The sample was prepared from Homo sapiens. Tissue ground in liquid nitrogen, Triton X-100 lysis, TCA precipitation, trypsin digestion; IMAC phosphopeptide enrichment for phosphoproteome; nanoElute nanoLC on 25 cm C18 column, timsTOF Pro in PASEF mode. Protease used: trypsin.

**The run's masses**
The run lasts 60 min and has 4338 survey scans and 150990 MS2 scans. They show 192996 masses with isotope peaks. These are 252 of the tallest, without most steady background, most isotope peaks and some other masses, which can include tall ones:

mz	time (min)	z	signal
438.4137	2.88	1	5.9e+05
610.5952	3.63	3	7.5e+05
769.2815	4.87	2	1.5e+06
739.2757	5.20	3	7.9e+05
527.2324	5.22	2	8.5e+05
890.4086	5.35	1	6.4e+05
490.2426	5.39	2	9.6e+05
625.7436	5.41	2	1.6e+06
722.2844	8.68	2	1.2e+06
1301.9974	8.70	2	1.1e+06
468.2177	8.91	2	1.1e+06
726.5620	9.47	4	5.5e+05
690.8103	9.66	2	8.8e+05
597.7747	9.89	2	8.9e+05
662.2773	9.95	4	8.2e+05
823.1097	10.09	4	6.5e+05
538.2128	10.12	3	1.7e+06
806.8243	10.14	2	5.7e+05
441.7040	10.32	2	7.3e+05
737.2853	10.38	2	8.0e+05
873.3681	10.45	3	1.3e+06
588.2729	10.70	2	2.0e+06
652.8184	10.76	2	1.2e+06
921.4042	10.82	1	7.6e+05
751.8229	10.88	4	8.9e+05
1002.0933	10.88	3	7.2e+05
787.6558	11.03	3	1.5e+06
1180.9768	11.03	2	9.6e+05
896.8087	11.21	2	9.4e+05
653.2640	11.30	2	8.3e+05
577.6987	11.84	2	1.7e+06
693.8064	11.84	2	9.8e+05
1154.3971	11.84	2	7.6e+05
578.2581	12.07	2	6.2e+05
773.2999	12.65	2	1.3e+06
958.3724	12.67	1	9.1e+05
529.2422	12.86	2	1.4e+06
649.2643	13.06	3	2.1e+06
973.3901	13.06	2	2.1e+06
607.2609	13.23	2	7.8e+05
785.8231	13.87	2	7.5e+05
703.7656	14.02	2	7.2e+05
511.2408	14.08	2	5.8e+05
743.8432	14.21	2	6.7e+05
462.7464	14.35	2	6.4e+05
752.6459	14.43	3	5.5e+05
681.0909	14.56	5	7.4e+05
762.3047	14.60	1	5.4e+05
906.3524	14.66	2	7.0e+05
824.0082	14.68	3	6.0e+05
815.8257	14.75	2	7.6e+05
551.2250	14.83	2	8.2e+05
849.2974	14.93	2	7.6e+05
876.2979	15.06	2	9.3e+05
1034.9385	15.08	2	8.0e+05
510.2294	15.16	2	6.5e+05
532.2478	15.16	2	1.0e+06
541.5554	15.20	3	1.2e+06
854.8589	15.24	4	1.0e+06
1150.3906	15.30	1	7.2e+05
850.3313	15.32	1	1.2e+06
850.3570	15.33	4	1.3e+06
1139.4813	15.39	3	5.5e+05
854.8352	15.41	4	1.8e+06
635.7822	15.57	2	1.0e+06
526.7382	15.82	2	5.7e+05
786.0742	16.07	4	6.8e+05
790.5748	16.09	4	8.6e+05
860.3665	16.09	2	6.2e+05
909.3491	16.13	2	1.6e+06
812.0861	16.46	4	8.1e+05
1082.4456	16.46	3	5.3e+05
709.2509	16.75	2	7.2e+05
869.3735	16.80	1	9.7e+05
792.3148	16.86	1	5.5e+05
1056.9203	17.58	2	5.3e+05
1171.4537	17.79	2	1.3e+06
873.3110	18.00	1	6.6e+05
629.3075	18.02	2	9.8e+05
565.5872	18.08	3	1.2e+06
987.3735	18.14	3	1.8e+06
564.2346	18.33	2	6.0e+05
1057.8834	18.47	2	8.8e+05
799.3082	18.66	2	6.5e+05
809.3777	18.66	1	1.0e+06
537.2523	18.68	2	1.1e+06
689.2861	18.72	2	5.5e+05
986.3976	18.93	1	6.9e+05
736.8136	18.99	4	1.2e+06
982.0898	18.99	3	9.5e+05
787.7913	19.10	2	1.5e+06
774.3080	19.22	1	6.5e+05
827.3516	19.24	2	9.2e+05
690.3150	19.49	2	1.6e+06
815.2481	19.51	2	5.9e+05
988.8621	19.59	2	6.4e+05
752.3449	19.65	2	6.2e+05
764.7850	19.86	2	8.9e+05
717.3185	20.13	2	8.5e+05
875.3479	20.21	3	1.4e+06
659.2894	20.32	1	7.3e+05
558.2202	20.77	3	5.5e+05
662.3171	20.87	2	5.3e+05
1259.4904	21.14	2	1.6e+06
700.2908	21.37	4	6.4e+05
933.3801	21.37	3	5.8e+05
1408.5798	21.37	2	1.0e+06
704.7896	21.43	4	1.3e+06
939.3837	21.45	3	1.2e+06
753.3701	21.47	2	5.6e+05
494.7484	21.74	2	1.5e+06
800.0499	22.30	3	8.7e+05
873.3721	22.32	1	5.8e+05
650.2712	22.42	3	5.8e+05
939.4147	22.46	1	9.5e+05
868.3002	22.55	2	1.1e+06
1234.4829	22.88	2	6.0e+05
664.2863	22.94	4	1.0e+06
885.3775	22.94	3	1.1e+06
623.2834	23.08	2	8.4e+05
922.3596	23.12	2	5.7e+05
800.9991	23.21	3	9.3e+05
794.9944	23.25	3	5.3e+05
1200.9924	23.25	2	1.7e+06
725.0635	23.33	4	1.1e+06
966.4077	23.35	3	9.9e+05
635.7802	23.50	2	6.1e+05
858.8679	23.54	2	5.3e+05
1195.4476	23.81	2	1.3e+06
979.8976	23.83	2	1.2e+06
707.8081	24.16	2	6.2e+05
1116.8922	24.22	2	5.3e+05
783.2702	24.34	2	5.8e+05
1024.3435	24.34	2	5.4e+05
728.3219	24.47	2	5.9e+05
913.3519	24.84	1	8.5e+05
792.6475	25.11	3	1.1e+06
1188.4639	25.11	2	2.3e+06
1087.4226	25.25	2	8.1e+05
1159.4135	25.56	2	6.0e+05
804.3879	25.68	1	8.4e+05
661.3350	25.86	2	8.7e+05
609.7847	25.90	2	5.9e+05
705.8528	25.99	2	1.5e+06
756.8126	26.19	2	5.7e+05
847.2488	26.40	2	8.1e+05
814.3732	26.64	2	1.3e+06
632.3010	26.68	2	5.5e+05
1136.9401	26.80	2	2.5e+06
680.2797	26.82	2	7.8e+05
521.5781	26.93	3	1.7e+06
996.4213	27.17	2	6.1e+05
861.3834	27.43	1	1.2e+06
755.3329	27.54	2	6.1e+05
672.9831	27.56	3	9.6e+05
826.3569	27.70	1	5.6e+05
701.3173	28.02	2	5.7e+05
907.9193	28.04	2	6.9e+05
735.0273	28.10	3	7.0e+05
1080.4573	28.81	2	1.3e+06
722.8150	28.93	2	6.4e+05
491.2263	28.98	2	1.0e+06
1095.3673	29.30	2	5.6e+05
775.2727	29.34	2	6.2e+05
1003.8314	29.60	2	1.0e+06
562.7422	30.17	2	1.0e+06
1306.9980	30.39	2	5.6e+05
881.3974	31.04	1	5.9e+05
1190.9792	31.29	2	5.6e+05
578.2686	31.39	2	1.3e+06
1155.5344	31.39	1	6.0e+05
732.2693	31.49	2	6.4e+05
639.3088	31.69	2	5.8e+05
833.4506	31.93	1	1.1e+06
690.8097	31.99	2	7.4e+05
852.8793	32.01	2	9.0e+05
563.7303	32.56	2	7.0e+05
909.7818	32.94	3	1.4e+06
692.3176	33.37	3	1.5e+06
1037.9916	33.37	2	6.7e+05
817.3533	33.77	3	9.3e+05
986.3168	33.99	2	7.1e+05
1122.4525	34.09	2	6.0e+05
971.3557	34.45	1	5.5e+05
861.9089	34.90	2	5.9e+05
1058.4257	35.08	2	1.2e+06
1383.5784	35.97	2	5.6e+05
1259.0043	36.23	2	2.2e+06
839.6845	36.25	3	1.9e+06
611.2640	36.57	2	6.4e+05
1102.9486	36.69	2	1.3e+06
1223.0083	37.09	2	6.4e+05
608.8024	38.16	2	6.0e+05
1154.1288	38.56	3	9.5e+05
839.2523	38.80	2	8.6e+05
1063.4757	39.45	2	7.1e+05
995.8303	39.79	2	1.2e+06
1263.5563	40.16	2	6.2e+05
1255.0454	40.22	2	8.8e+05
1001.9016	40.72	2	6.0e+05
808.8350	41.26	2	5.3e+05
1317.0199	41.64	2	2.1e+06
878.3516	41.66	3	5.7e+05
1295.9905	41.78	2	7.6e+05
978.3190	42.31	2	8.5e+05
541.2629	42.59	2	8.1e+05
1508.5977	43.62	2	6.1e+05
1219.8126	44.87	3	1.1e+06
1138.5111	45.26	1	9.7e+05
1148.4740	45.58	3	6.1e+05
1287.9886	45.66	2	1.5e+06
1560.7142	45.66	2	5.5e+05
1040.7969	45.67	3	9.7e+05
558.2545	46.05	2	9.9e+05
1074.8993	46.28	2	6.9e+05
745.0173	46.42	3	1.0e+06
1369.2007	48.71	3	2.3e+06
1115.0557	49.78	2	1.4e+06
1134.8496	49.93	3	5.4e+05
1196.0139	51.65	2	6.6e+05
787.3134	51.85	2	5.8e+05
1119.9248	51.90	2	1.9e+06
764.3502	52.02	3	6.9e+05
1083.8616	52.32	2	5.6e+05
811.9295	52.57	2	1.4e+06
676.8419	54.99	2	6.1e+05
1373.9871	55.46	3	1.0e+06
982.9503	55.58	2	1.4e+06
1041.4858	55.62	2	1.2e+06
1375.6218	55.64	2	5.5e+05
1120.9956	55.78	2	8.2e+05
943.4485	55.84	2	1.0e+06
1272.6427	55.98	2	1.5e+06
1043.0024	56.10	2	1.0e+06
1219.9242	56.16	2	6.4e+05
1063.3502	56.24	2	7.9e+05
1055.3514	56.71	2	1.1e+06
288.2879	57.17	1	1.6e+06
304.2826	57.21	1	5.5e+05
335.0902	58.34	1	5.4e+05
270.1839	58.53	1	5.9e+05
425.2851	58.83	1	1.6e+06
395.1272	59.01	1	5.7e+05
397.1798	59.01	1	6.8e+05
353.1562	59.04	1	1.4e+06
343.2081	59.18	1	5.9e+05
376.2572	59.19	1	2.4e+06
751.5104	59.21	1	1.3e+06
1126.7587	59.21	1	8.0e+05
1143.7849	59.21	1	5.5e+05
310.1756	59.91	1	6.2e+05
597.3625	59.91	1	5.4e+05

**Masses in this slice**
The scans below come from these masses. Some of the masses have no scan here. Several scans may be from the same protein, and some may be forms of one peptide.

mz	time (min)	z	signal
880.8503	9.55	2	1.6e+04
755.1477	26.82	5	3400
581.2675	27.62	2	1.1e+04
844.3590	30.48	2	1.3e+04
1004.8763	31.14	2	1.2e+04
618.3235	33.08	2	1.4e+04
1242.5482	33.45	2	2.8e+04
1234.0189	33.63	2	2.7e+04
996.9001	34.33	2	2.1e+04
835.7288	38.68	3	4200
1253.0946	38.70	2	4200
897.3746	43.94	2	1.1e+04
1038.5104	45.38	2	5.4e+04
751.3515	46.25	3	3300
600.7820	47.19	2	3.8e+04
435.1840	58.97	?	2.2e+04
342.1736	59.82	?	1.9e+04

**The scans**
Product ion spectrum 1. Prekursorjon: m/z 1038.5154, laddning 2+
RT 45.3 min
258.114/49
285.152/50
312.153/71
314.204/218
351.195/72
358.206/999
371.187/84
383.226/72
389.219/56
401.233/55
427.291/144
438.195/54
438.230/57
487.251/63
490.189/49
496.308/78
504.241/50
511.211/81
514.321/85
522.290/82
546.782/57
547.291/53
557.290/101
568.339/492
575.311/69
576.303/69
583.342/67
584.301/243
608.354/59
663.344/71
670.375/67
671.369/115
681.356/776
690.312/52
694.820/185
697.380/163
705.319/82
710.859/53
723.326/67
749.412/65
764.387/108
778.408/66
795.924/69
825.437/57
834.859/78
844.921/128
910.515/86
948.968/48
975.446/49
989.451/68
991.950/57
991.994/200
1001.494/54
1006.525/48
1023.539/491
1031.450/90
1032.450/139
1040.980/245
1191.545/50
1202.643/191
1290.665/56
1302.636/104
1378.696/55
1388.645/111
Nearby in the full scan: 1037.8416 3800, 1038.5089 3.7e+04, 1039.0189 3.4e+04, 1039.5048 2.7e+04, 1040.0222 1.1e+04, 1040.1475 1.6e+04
Rank 1: TLVLSSSPTS(ph)PTQEPLPGGK, 95%
Matched peaks:
  314.204 b3
  358.206 y4
  427.291 b4
  496.308 b5-H2O
  514.321 b5
  546.782 y11-H3PO4 2+
  568.339 y6
  583.342 b6-H2O
  670.375 b7-H2O
  694.820 y13 2+
  697.380 y7
  825.437 y8
  1006.525 y10-NH3
  1023.539 y10
  1290.665 y13-H3PO4
  1388.645 y13

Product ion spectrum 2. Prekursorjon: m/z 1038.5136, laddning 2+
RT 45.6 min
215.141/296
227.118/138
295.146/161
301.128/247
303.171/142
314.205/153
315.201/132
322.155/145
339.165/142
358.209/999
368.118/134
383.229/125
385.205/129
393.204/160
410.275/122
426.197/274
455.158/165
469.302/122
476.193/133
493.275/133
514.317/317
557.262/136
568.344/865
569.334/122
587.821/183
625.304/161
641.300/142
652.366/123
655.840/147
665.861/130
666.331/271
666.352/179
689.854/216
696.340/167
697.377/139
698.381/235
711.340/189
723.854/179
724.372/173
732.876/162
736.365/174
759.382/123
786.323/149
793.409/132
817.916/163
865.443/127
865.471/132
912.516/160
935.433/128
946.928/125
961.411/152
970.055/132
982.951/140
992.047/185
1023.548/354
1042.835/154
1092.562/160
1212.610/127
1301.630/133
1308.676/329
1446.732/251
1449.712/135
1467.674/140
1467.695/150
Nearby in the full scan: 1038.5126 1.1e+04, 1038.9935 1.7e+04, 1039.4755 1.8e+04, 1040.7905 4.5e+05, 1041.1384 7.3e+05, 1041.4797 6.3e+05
The same precursor as scan 1 and at about the same time. A modification may sit on another residue here, which would move the fragments between the two sites. Recurring here: scan 1's b3, b5, y4, y6, y7 and y10.
Rank 1: TLVLSSS(ph)PTSPTQEPLPGGK, 65%; else TLVLSS(ph)SPTSPTQEPLPGGK, 10%; else TLVLSSSPTS(ph)PTQEPLPGGK, 5%
The fragments leave the site open.
Matched peaks, assuming the first:
  215.141 b2
  314.205 b3
  358.209 y4
  514.317 b5
  568.344 y6
  697.377 y7
  732.876 y15-H3PO4 2+
  1023.548 y10
  1092.562 y11-H2O
  1308.676 y13

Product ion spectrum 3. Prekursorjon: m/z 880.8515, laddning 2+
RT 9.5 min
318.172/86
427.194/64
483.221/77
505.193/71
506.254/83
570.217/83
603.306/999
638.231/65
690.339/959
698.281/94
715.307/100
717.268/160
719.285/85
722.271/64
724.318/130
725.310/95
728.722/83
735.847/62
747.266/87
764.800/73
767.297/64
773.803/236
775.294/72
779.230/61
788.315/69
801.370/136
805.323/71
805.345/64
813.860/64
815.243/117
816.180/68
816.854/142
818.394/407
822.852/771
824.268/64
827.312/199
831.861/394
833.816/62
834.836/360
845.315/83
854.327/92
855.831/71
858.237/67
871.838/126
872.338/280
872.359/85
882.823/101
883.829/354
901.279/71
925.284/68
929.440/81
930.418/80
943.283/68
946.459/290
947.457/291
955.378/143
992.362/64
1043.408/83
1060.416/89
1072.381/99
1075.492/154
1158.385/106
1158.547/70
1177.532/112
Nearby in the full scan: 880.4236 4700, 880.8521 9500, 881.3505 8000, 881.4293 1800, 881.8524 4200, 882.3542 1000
Rank 1: SQSS(ph)DTEQQSPTSGGGK, 45%; else SQS(ph)SDTEQQSPTSGGGK, 25%; else SQSSDT(ph)EQQSPTSGGGK, 25%
The fragments leave the site open.
Matched peaks, assuming the first:
  318.172 y4
  506.254 y6
  603.306 y7
  690.339 y8
  717.268 b7-H3PO4
  724.318 y15-H3PO4 2+
  764.800 y15-NH3 2+
  801.370 y9-NH3
  815.243 b7
  818.394 y9
  831.861 precursor-H3PO4 2+
  845.315 b8-H3PO4
  871.838 precursor-H2O 2+
  872.338 precursor-NH3 2+
  925.284 b8-H2O
  929.440 y10-NH3
  946.459 y10
  947.457 y10 13C
  1060.416 b10-H3PO4
  1075.492 y11
  1158.385 b10
  1158.547 y12-H2O

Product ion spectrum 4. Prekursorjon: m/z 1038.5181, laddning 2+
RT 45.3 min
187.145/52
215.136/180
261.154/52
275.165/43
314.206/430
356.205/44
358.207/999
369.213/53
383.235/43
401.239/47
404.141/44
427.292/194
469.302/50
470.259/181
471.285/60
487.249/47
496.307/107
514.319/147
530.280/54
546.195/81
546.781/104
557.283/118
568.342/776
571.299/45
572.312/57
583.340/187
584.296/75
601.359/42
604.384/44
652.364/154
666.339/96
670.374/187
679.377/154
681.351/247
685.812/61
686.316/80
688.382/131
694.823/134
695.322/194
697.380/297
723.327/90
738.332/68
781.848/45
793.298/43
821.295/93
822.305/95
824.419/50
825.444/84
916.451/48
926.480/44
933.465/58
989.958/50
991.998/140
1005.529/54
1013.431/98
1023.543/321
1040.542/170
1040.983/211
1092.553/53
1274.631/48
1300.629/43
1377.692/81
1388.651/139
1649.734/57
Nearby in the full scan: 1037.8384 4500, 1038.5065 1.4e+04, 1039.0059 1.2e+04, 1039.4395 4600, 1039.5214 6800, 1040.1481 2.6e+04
The same precursor as scan 1 and at about the same time. The peaks in common include scan 1's b5, y4, y6, y7, y8, y10, y13 and y13 2+.
Rank 1: TLVLSSSPTS(ph)PTQEPLPGGK, 98%
Matched peaks:
  187.145 a2
  215.136 b2
  261.154 y3
  314.206 b3
  358.207 y4
  427.292 b4
  471.285 y5
  496.307 b5-H2O
  514.319 b5
  546.781 y11-H3PO4 2+
  568.342 y6
  583.340 b6-H2O
  601.359 b6
  666.339 internal-PTQEPL
  670.374 b7-H2O
  679.377 y7-H2O
  685.812 y13-H2O 2+
  686.316 y13-NH3 2+
  688.382 b7
  694.823 y13 2+
  695.322 y13 2+ 13C
  697.380 y7
  738.332 y14 2+
  781.848 y15 2+
  825.444 y8
  926.480 y9
  1005.529 y10-H2O
  1023.543 y10
  1092.553 y11-H3PO4
  1377.692 y14-H3PO4
  1388.651 y13
  1649.734 y16

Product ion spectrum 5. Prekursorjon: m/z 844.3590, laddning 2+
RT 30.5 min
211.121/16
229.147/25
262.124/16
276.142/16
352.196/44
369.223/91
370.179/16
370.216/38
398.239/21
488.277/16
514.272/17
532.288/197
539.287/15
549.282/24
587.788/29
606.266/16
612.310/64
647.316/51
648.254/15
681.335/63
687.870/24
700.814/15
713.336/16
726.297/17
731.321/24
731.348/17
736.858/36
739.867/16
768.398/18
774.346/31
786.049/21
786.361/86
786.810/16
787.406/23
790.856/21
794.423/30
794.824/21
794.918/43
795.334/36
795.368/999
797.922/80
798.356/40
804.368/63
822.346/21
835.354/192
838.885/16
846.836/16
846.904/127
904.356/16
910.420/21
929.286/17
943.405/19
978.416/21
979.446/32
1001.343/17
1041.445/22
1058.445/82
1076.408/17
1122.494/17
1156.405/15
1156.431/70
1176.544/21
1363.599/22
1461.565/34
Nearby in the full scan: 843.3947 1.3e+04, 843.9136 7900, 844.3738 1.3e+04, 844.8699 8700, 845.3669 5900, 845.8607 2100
Rank 1: ARPATDS(ph)FDDYPPR, 90%
Matched peaks:
  211.121 b2-NH3
  352.196 y3-NH3
  369.223 y3
  532.288 y4
  612.310 b6
  647.316 y5
  681.335 b7-H3PO4
  795.368 precursor-H3PO4 2+
  835.354 precursor-H2O 2+
  1058.445 b10-H3PO4
  1076.408 y8
  1156.431 b10

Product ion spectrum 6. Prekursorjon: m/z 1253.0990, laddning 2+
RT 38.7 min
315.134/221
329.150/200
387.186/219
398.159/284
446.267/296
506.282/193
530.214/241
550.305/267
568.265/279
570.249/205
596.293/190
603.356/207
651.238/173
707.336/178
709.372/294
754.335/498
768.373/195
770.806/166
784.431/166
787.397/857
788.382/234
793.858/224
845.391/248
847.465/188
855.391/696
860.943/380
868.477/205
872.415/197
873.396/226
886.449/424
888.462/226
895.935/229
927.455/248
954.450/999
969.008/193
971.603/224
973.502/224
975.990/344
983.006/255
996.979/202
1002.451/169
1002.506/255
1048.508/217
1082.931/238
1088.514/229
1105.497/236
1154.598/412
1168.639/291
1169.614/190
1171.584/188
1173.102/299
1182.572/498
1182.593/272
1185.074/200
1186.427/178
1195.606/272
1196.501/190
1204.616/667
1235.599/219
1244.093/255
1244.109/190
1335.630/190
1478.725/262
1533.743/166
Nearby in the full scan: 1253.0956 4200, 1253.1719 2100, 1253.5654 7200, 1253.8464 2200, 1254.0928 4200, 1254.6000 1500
Rank 1: ELSGGAEAGTVPTS(ph)PGKVPEDSLAR, 85%
Matched peaks:
  387.186 b4
  446.267 y4
  754.335 b9-H2O
  787.397 y7
  855.391 b10-H2O
  873.396 b10
  886.449 y8
  895.935 y17 2+
  954.450 b11-H2O
  1088.514 y22 2+
  1168.639 y11
  1244.093 precursor-H2O 2+
  1335.630 y12
  1533.743 y14

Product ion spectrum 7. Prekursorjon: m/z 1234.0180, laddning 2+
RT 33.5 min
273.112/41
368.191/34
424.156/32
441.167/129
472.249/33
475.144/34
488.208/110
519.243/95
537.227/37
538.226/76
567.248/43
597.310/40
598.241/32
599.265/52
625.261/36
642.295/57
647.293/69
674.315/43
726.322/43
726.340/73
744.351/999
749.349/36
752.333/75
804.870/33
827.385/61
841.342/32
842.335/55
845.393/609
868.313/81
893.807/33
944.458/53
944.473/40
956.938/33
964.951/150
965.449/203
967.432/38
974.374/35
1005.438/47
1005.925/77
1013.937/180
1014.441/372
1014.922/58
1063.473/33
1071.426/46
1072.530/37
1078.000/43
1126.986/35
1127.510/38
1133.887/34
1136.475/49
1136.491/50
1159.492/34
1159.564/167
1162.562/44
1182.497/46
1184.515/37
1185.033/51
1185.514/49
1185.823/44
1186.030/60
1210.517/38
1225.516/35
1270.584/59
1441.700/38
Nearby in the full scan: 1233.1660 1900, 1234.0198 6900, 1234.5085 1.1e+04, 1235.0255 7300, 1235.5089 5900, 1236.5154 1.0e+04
Rank 1: (pyro)-QGGSQPSSFS(ph)PGQSQVTPQDQEK, 95%; else (pyro)-QGGSQPSS(ph)FSPGQSQVTPQDQEK, 5%
The fragments leave the site open.
Matched peaks, assuming the first:
  441.167 b5
  519.243 y4
  538.226 b6
  625.261 b7
  647.293 y5
  726.340 y6-H2O
  744.351 y6
  827.385 y7-H2O
  841.342 b9-H2O
  842.335 b9-NH3
  845.393 y7
  944.473 y8
  964.951 y18-H3PO4 2+
  965.449 y18-H3PO4 2+ 13C
  1005.438 y18-NH3 2+
  1013.937 y18 2+
  1014.441 y18 2+ 13C
  1072.530 y9
  1159.564 y10
  1185.033 precursor-H3PO4 2+
  1210.517 b13-H3PO4
  1225.516 precursor-NH3 2+
  1270.584 y11-NH3
  1441.700 y13

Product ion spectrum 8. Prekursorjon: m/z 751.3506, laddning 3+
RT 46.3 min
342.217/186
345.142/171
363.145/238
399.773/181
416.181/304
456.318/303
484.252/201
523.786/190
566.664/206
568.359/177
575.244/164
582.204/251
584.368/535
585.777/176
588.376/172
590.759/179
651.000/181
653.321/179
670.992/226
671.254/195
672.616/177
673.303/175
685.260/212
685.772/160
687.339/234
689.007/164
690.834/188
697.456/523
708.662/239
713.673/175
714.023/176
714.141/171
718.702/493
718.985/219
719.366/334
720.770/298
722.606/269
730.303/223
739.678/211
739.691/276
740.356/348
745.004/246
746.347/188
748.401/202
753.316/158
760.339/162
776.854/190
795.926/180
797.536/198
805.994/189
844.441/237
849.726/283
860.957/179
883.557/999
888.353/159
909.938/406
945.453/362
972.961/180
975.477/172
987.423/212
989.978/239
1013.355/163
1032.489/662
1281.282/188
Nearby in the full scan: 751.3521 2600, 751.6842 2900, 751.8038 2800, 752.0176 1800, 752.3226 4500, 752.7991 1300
Rank 1: STSSAMS(ph)GSHQDLSVIQPIVK, 45%; else STSSAMSGS(ph)HQDLSVIQPIVK, 40%
The fragments leave the site open.
Matched peaks, assuming the first:
  345.142 b4-H2O
  363.145 b4
  416.181 b5-H2O
  456.318 y4
  584.368 y5
  685.260 b13 2+
  697.456 y6
  718.702 precursor-H3PO4 3+
  860.957 y16-H3PO4 2+
  883.557 y8
  909.938 y16 2+
  945.453 y17 2+
  1013.355 b10
  1032.489 y19 2+

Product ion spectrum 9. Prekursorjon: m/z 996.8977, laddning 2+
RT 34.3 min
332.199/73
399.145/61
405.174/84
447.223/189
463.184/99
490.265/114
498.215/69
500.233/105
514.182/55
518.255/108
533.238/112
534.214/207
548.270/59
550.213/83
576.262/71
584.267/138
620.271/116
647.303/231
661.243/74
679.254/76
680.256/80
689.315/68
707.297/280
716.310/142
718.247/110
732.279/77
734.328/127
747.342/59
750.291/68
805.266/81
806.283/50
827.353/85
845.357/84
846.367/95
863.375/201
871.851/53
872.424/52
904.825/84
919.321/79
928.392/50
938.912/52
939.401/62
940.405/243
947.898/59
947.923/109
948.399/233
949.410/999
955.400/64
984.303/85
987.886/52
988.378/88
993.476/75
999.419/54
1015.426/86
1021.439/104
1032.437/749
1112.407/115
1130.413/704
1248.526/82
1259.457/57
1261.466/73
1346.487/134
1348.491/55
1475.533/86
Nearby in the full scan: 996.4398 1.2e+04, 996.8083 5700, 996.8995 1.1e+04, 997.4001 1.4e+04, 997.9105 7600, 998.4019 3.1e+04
Rank 1: IAFDAESEPNNSSGS(ph)MEK, 85%; else IAFDAESEPNNSS(ph)GSMEK, 10%
The fragments leave the site open.
Matched peaks, assuming the first:
  332.199 b3
  405.174 internal-AFDA
  447.223 b4
  463.184 internal-FDAE
  490.265 a5
  518.255 b5
  533.238 y5-H3PO4
  620.271 y6-H3PO4
  647.303 b6
  707.297 y7-H3PO4
  718.247 y6
  734.328 b7
  805.266 y7
  845.357 b8-H2O
  863.375 b8
  904.825 y16 2+
  919.321 y8
  947.898 precursor-H3PO4 2+
  987.886 precursor-H2O 2+
  988.378 precursor-NH3 2+
  1032.437 y10-H3PO4
  1112.407 y10-H2O
  1130.413 y10
  1248.526 y12-H3PO4
  1259.457 y11
  1346.487 y12
  1475.533 y13

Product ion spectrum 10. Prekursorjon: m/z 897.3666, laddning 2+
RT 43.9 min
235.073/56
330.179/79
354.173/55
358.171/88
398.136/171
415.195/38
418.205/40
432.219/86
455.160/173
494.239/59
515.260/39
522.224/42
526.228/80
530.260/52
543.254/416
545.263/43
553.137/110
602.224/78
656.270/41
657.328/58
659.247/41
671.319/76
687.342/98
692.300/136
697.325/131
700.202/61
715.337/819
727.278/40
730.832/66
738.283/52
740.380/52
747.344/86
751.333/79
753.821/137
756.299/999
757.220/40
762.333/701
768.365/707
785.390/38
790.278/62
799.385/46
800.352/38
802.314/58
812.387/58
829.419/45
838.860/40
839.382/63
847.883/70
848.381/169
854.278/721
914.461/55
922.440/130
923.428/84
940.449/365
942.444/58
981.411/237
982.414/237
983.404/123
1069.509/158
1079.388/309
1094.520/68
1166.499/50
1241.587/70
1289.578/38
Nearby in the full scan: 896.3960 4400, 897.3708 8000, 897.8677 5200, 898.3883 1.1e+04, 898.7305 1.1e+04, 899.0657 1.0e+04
Rank 1: unknown

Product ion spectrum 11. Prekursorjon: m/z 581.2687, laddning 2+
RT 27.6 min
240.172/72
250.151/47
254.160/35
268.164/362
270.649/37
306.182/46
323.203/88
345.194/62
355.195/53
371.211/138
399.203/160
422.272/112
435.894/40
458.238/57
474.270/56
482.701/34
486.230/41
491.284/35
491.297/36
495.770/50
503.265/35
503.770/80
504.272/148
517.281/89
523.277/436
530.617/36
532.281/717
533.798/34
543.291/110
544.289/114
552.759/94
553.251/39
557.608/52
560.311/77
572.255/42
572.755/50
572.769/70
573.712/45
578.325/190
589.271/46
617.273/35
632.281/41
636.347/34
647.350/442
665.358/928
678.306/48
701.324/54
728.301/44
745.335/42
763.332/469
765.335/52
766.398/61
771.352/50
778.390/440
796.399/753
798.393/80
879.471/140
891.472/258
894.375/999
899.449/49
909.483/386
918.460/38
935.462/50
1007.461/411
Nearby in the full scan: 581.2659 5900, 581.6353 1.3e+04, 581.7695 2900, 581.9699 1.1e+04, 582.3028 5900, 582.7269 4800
Rank 1: GPLMSSS(ph)FKK, 98%
Matched peaks:
  240.172 a3
  250.151 b3-H2O
  268.164 b3
  371.211 a4
  399.203 b4
  422.272 y3
  458.238 a5
  486.230 b5
  491.297 y4-H3PO4
  503.770 y9-H3PO4 2+
  532.281 precursor-H3PO4 2+
  552.759 y9 2+
  572.755 precursor-NH3 2+
  578.325 y5-H3PO4
  589.271 y4
  665.358 y6-H3PO4
  763.332 y6
  796.399 y7-H3PO4
  894.375 y7
  909.483 y8-H3PO4
  1007.461 y8

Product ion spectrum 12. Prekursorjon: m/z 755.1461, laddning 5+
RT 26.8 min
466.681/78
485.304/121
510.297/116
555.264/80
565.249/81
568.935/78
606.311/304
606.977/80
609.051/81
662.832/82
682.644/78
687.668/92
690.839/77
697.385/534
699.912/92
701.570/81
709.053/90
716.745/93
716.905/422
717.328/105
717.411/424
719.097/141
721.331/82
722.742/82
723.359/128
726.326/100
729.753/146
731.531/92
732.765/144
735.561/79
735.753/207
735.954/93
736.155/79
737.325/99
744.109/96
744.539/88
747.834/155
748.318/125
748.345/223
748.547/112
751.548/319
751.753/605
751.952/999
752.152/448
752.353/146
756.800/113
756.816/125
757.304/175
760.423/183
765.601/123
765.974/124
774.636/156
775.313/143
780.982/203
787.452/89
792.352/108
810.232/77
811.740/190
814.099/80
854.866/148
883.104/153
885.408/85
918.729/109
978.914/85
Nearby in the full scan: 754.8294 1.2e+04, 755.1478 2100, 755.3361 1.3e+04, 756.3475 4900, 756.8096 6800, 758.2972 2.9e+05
Rank 1: ESEKS(ph)LENETLNKEEDC(cam)HSPTSKPPKPDQPLK, 50%; else ES(ph)EKSLENETLNKEEDC(cam)HSPTSKPPKPDQPLK, 40%
The fragments leave the site open.
Matched peaks, assuming the first:
  485.304 y4
  510.297 y9 2+
  565.249 b10-H3PO4 2+
  606.311 y16 3+
  687.668 y18 3+
  697.385 y6
  716.905 y13 2+
  717.411 y13 2+ 13C
  735.561 precursor-H3PO4 5+
  751.548 precursor-H2O 5+
  751.753 precursor-H2O 5+ 13C
  751.952 precursor-H2O 5+ 13C2
  752.152 precursor-H2O 5+ 13C3
  760.423 y14 2+

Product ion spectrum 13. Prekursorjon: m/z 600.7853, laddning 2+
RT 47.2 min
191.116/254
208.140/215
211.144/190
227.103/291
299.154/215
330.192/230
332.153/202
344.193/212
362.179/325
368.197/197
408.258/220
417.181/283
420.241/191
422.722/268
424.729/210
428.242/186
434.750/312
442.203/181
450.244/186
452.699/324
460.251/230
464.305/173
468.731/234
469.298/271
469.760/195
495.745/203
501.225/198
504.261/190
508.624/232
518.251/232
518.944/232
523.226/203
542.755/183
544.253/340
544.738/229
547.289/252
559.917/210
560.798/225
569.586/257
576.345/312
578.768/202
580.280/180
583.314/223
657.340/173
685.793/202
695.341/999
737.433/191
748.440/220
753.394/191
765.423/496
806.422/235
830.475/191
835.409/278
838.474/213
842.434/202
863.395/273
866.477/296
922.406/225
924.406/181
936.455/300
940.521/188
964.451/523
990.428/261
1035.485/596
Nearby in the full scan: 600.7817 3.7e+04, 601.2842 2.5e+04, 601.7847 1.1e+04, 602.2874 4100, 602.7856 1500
Rank 1: LPKS(ph)PPYTAF, 98%
Matched peaks:
  211.144 b2
  408.258 b4-H3PO4
  501.225 y4
  518.251 b9 2+
  544.253 y9 2+
  580.280 y5-H2O
  695.341 y6
  765.423 b7-H3PO4
  835.409 a7
  863.395 b7
  866.477 b8-H3PO4
  936.455 a8
  964.451 b8
  990.428 y8
  1035.485 b9

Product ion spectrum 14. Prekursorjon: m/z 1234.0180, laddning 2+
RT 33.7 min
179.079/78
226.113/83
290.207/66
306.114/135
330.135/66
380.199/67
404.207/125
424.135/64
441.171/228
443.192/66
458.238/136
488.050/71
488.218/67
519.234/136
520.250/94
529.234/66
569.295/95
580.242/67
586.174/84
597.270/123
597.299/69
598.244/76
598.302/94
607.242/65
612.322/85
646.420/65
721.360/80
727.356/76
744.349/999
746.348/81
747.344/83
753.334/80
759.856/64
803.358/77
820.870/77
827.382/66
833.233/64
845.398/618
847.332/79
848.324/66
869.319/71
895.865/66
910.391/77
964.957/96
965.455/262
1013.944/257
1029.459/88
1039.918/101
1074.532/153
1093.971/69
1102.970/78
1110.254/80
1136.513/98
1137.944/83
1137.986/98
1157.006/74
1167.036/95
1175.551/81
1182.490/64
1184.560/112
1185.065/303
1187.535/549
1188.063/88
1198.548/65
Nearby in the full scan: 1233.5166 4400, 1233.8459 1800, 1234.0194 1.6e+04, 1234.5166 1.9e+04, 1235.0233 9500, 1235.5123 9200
Rank 1: (pyro)-QGGSQPSSFS(ph)PGQSQVTPQDQEK, 45%; else (pyro)-QGGSQPSSFSPGQS(ph)QVTPQDQEK, 25%; else (pyro)-QGGSQPS(ph)SFSPGQSQVTPQDQEK, 10%; else (pyro)-QGGSQPSS(ph)FSPGQSQVTPQDQEK, 5%
The fragments leave the site open.
Matched peaks, assuming the first:
  404.207 y3
  441.171 b5
  519.234 y4
  597.299 internal-PGQSQV
  598.244 internal-PQDQE
  607.242 b7-H2O
  721.360 y13 2+
  744.349 y6
  827.382 y7-H2O
  845.398 y7
  964.957 y18-H3PO4 2+
  1013.944 y18 2+

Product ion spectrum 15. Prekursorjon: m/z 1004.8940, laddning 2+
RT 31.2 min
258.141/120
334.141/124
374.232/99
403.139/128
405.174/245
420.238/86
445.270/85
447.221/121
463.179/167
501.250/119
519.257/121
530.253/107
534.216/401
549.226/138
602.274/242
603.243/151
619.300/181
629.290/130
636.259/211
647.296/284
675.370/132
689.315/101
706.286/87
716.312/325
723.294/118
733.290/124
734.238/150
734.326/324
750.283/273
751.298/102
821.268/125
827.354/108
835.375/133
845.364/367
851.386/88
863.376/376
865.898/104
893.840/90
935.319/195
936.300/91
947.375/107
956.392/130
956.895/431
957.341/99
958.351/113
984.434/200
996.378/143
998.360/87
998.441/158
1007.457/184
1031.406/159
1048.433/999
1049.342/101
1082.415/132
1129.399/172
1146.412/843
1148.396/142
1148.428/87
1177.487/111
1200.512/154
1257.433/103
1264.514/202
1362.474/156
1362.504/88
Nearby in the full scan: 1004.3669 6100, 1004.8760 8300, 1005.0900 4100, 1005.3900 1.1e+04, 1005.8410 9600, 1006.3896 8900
Compared with scan 9, the neutral mass is about 15.99 Da heavier. Shared peaks include scan 9's b4, b6, b7 and b8. Moved by the same mass: scan 9's y6 to 734.238, y7 to 821.268, y8 to 935.319, y10 to 1146.412, y12 to 1362.474.
Rank 1: IAFDAESEPNNSSGS(ph)M(ox)EK, 95%
Matched peaks:
  258.141 y2-H2O
  405.174 y3-H2O
  447.221 b4
  463.179 internal-FDAE
  549.226 y5-H3PO4
  619.300 a6
  629.290 b6-H2O
  636.259 y6-H3PO4
  647.296 b6
  716.312 b7-H2O
  723.294 y7-H3PO4
  734.238 y6
  734.326 b7
  821.268 y7
  835.375 a8
  845.364 b8-H2O
  863.376 b8
  935.319 y8
  996.378 precursor-NH3 2+
  1048.433 y10-H3PO4
  1049.342 y9
  1129.399 y10-NH3
  1146.412 y10
  1177.487 y11-H3PO4
  1257.433 y11-H2O
  1264.514 y12-H3PO4
  1362.474 y12

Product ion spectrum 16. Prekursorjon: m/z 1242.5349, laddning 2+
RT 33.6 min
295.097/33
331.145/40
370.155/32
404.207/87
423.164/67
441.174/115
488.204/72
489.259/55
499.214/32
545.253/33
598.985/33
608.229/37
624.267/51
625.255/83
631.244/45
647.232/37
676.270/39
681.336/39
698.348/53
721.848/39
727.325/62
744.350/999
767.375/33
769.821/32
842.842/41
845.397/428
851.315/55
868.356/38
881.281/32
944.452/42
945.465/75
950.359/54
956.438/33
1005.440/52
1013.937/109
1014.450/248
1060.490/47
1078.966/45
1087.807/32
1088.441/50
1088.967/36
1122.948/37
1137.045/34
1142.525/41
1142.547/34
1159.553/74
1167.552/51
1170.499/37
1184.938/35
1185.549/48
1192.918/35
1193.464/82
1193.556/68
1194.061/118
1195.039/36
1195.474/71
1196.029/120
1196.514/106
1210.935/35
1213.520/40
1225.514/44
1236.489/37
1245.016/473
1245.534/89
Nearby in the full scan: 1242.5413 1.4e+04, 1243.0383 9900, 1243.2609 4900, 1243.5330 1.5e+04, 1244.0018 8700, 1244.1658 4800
Against scan 7, the neutral mass is about 17.03 Da heavier. Recurring here: that scan's y6, y7, y10 and y18 2+.
Rank 1: QGGSQPSSFS(ph)PGQSQVTPQDQEK, 75%; else QGGSQPSS(ph)FSPGQSQVTPQDQEK, 10%
The fragments leave the site open.
Matched peaks, assuming the first:
  441.174 b5-NH3
  624.267 b7-H2O
  625.255 b7-NH3
  727.325 y6-NH3
  744.350 y6
  845.397 y7
  1013.937 y18 2+
  1142.525 y10-NH3
  1159.553 y10

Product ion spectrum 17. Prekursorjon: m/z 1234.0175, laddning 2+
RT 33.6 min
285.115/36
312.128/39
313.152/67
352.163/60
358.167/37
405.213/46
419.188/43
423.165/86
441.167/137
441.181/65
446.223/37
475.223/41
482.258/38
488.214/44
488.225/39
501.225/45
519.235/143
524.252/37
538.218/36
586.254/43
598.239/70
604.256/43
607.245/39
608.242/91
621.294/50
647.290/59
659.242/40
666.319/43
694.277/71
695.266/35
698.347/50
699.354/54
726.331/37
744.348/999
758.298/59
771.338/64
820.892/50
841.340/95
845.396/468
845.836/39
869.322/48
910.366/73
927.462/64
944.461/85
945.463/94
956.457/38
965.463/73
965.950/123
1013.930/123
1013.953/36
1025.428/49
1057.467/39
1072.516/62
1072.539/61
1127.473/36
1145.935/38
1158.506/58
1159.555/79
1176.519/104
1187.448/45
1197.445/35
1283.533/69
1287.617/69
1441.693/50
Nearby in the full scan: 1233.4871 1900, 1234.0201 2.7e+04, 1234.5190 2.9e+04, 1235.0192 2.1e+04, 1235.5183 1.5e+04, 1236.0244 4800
The same precursor as scan 7 and at about the same time. Recurring here: scan 7's y5, y6, y7, y8, y9, y10, y13 and y18 2+.
Rank 1: (pyro)-QGGSQPSSFS(ph)PGQSQVTPQDQEK, 65%; else (pyro)-QGGSQPSS(ph)FSPGQSQVTPQDQEK, 20%; else (pyro)-QGGSQPS(ph)SFSPGQSQVTPQDQEK, 15%
The fragments leave the site open.
Matched peaks, assuming the first:
  419.188 internal-PSSF
  423.165 b5-H2O
  441.167 b5
  501.225 y4-H2O
  519.235 y4
  538.218 b6
  598.239 internal-PQDQE
  607.245 b7-H2O
  608.242 b7-NH3
  647.290 y5
  694.277 b8-H2O
  695.266 b8-NH3
  726.331 y6-H2O
  744.348 y6
  841.340 b9-H2O
  845.396 y7
  944.461 y8
  945.463 y8 13C
  1013.930 y18 2+
  1025.428 b11-H3PO4
  1072.516 y9
  1159.555 y10
  1287.617 y11
  1441.693 y13

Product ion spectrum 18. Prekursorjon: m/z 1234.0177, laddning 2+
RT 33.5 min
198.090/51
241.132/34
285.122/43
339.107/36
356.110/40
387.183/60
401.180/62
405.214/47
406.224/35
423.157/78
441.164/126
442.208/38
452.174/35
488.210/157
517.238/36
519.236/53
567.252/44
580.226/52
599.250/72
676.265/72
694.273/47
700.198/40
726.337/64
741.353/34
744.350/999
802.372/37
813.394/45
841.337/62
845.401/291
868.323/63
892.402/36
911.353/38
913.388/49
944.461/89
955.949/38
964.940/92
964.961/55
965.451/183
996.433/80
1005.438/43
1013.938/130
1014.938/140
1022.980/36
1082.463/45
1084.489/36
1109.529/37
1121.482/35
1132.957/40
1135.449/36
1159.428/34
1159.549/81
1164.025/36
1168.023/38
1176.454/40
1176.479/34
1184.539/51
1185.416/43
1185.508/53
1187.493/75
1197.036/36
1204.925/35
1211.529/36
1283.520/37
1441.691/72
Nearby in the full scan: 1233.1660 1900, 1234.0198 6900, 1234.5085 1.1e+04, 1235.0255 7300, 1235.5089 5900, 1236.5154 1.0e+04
Rank 1: (pyro)-QGGSQPSSFS(ph)PGQSQVTPQDQEK, 40%; else (pyro)-QGGSQPSS(ph)FSPGQSQVTPQDQEK, 30%; else (pyro)-QGGSQPS(ph)SFSPGQSQVTPQDQEK, 20%
The fragments leave the site open.
Matched peaks, assuming the first:
  198.090 a3
  387.183 y3-NH3
  423.157 b5-H2O
  441.164 b5
  519.236 y4
  694.273 b8-H2O
  726.337 y6-H2O
  744.350 y6
  841.337 b9-H2O
  845.401 y7
  913.388 y16-NH3 2+
  944.461 y8
  964.961 y18-H3PO4 2+
  1005.438 y18-NH3 2+
  1013.938 y18 2+
  1082.463 b12-H3PO4
  1121.482 y20 2+
  1159.549 y10
  1441.691 y13

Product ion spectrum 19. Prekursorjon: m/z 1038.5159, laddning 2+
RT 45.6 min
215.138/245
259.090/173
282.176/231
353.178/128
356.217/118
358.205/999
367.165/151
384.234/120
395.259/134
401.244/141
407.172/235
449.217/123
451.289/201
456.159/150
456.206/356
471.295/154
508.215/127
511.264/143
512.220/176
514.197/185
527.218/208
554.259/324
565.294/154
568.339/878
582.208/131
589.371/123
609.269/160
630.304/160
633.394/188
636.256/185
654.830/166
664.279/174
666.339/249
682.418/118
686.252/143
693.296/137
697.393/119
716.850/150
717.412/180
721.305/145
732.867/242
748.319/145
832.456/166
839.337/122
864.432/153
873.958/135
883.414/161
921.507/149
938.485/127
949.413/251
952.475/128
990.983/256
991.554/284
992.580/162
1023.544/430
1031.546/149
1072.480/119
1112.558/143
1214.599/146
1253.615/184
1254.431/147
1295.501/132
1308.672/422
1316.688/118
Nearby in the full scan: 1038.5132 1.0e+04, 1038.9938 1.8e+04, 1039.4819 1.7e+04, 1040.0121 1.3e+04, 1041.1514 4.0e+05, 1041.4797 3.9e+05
Same precursor as scan 1 and at about the same time. A modification may sit on another residue here, which would move the fragments between the two sites. Shared peaks include that scan's y4, y6, y7 and y10.
Rank 1: TLVLSSS(ph)PTSPTQEPLPGGK, 65%; else TLVLS(ph)SSPTSPTQEPLPGGK, 15%; else TLVLSS(ph)SPTSPTQEPLPGGK, 10%
The fragments leave the site open.
Matched peaks, assuming the first:
  215.138 b2
  358.205 y4
  456.206 internal-PTQE
  471.295 y5
  568.339 y6
  654.830 y13 2+
  666.339 internal-PTQEPL
  697.393 y7
  732.867 y15-H3PO4 2+
  1023.544 y10
  1308.672 y13

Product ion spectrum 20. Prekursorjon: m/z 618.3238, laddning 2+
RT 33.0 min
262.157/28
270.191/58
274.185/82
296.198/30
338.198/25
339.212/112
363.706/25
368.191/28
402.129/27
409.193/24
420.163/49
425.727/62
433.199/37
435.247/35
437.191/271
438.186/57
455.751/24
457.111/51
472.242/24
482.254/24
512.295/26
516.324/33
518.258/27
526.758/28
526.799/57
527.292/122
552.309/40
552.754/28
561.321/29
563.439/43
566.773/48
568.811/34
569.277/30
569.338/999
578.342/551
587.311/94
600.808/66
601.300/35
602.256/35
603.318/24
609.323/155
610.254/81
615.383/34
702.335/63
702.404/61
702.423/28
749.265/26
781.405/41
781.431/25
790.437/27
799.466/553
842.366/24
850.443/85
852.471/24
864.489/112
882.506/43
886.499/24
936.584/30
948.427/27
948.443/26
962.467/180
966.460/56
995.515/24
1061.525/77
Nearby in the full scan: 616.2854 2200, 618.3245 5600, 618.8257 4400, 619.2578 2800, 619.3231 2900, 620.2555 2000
Rank 1: LRS(ph)PSVLEVR, 99%
Matched peaks:
  262.157 b5-H3PO4 2+
  270.191 b2
  274.185 y2
  339.212 b3-H3PO4
  409.193 a3
  420.163 b3-NH3
  437.191 b3
  516.324 y4
  569.338 precursor-H3PO4 2+
  609.323 precursor-H2O 2+
  615.383 y5
  702.335 b6-H2O
  702.423 y6
  799.466 y7
  864.489 b8-H3PO4
  948.443 y8-H2O
  962.467 b8
  966.460 y8
  1061.525 b9

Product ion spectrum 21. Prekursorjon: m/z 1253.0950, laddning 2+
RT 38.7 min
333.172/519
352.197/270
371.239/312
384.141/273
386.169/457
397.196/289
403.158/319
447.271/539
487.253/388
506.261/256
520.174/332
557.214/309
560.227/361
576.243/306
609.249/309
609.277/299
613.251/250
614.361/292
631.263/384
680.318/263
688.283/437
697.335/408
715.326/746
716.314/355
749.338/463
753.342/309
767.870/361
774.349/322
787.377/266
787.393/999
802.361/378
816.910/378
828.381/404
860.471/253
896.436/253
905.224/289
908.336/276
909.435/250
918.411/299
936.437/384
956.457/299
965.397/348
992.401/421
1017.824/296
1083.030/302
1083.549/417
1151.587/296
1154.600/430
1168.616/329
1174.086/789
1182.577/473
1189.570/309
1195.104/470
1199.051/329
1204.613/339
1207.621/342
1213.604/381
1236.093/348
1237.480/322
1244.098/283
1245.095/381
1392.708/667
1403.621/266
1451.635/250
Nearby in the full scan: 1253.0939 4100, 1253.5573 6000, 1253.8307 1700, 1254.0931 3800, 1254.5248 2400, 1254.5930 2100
Rank 1: ELSGGAEAGTVPTS(ph)PGKVPEDSLAR, 35%; else ELSGGAEAGT(ph)VPTSPGKVPEDSLAR, 10%; else ELS(ph)GGAEAGTVPTSPGKVPEDSLAR, 10%; else ELSGGAEAGTVPT(ph)SPGKVPEDSLAR, 5%
The fragments leave the site open.
Matched peaks, assuming the first:
  715.326 b8
  787.393 y7
  816.910 y15 2+
  1083.030 y23-H3PO4 2+
  1151.587 y11-NH3
  1168.616 y11
  1244.098 precursor-H2O 2+

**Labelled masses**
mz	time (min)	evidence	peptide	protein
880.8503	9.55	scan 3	SQSS(ph)DTEQQSPTSGGGK (site uncertain)	EIF4B
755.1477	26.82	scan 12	ESEKS(ph)LENETLNKEEDC(cam)HSPTSKPPKPDQPLK (site uncertain)	EIF4B
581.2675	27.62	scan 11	GPLMSSS(ph)FKK	RASA4 (or a close relative)
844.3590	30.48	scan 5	ARPATDS(ph)FDDYPPR	EIF4B
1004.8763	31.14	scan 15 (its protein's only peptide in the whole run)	IAFDAESEPNNSSGS(ph)M(ox)EK	ELMO1 (rests on one peptide)
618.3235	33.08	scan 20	LRS(ph)PSVLEVR	RAB3IP
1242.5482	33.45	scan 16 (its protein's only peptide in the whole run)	QGGSQPSSFS(ph)PGQSQVTPQDQEK (site uncertain)	CSTF2T (rests on one peptide)
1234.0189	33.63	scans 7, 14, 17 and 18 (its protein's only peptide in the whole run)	(pyro)-QGGSQPSSFS(ph)PGQSQVTPQDQEK (site uncertain)	CSTF2T (rests on one peptide)
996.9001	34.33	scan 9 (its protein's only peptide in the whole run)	IAFDAESEPNNSSGS(ph)MEK (site uncertain)	ELMO1 (rests on one peptide)
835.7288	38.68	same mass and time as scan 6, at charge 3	ELSGGAEAGTVPTS(ph)PGKVPEDSLAR	RASA4 (or a close relative)
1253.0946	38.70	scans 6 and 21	ELSGGAEAGTVPTS(ph)PGKVPEDSLAR	RASA4 (or a close relative)
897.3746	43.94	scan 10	not assigned	-
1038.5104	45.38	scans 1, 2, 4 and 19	TLVLSSSPTS(ph)PTQEPLPGGK	RAB3IP
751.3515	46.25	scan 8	STSSAMS(ph)GSHQDLSVIQPIVK (site uncertain)	RAB3IP
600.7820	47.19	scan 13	LPKS(ph)PPYTAF	EIF4B
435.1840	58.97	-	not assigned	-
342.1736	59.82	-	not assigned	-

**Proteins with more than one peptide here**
- Scans 1, 2, 4, 8, 19 and 20: 3 peptides of Rab-3A-interacting protein (RAB3IP, Q96QF0). These scans cover residues 161-170, 257-276 and 288-308 of its 476 residues.
- Scans 3, 5, 12 and 13: 4 peptides of Eukaryotic translation initiation factor 4B (EIF4B, P23588). These scans cover residues 90-99, 201-214, 441-472 and 495-511 of its 611 residues.
- Scans 6 and 11: 2 peptides of Ras GTPase-activating protein 4 (RASA4, O43374). These scans cover residues 582-591 and 747-771 of its 803 residues. Each could also come from a close relative. Scan 21 may belong here too.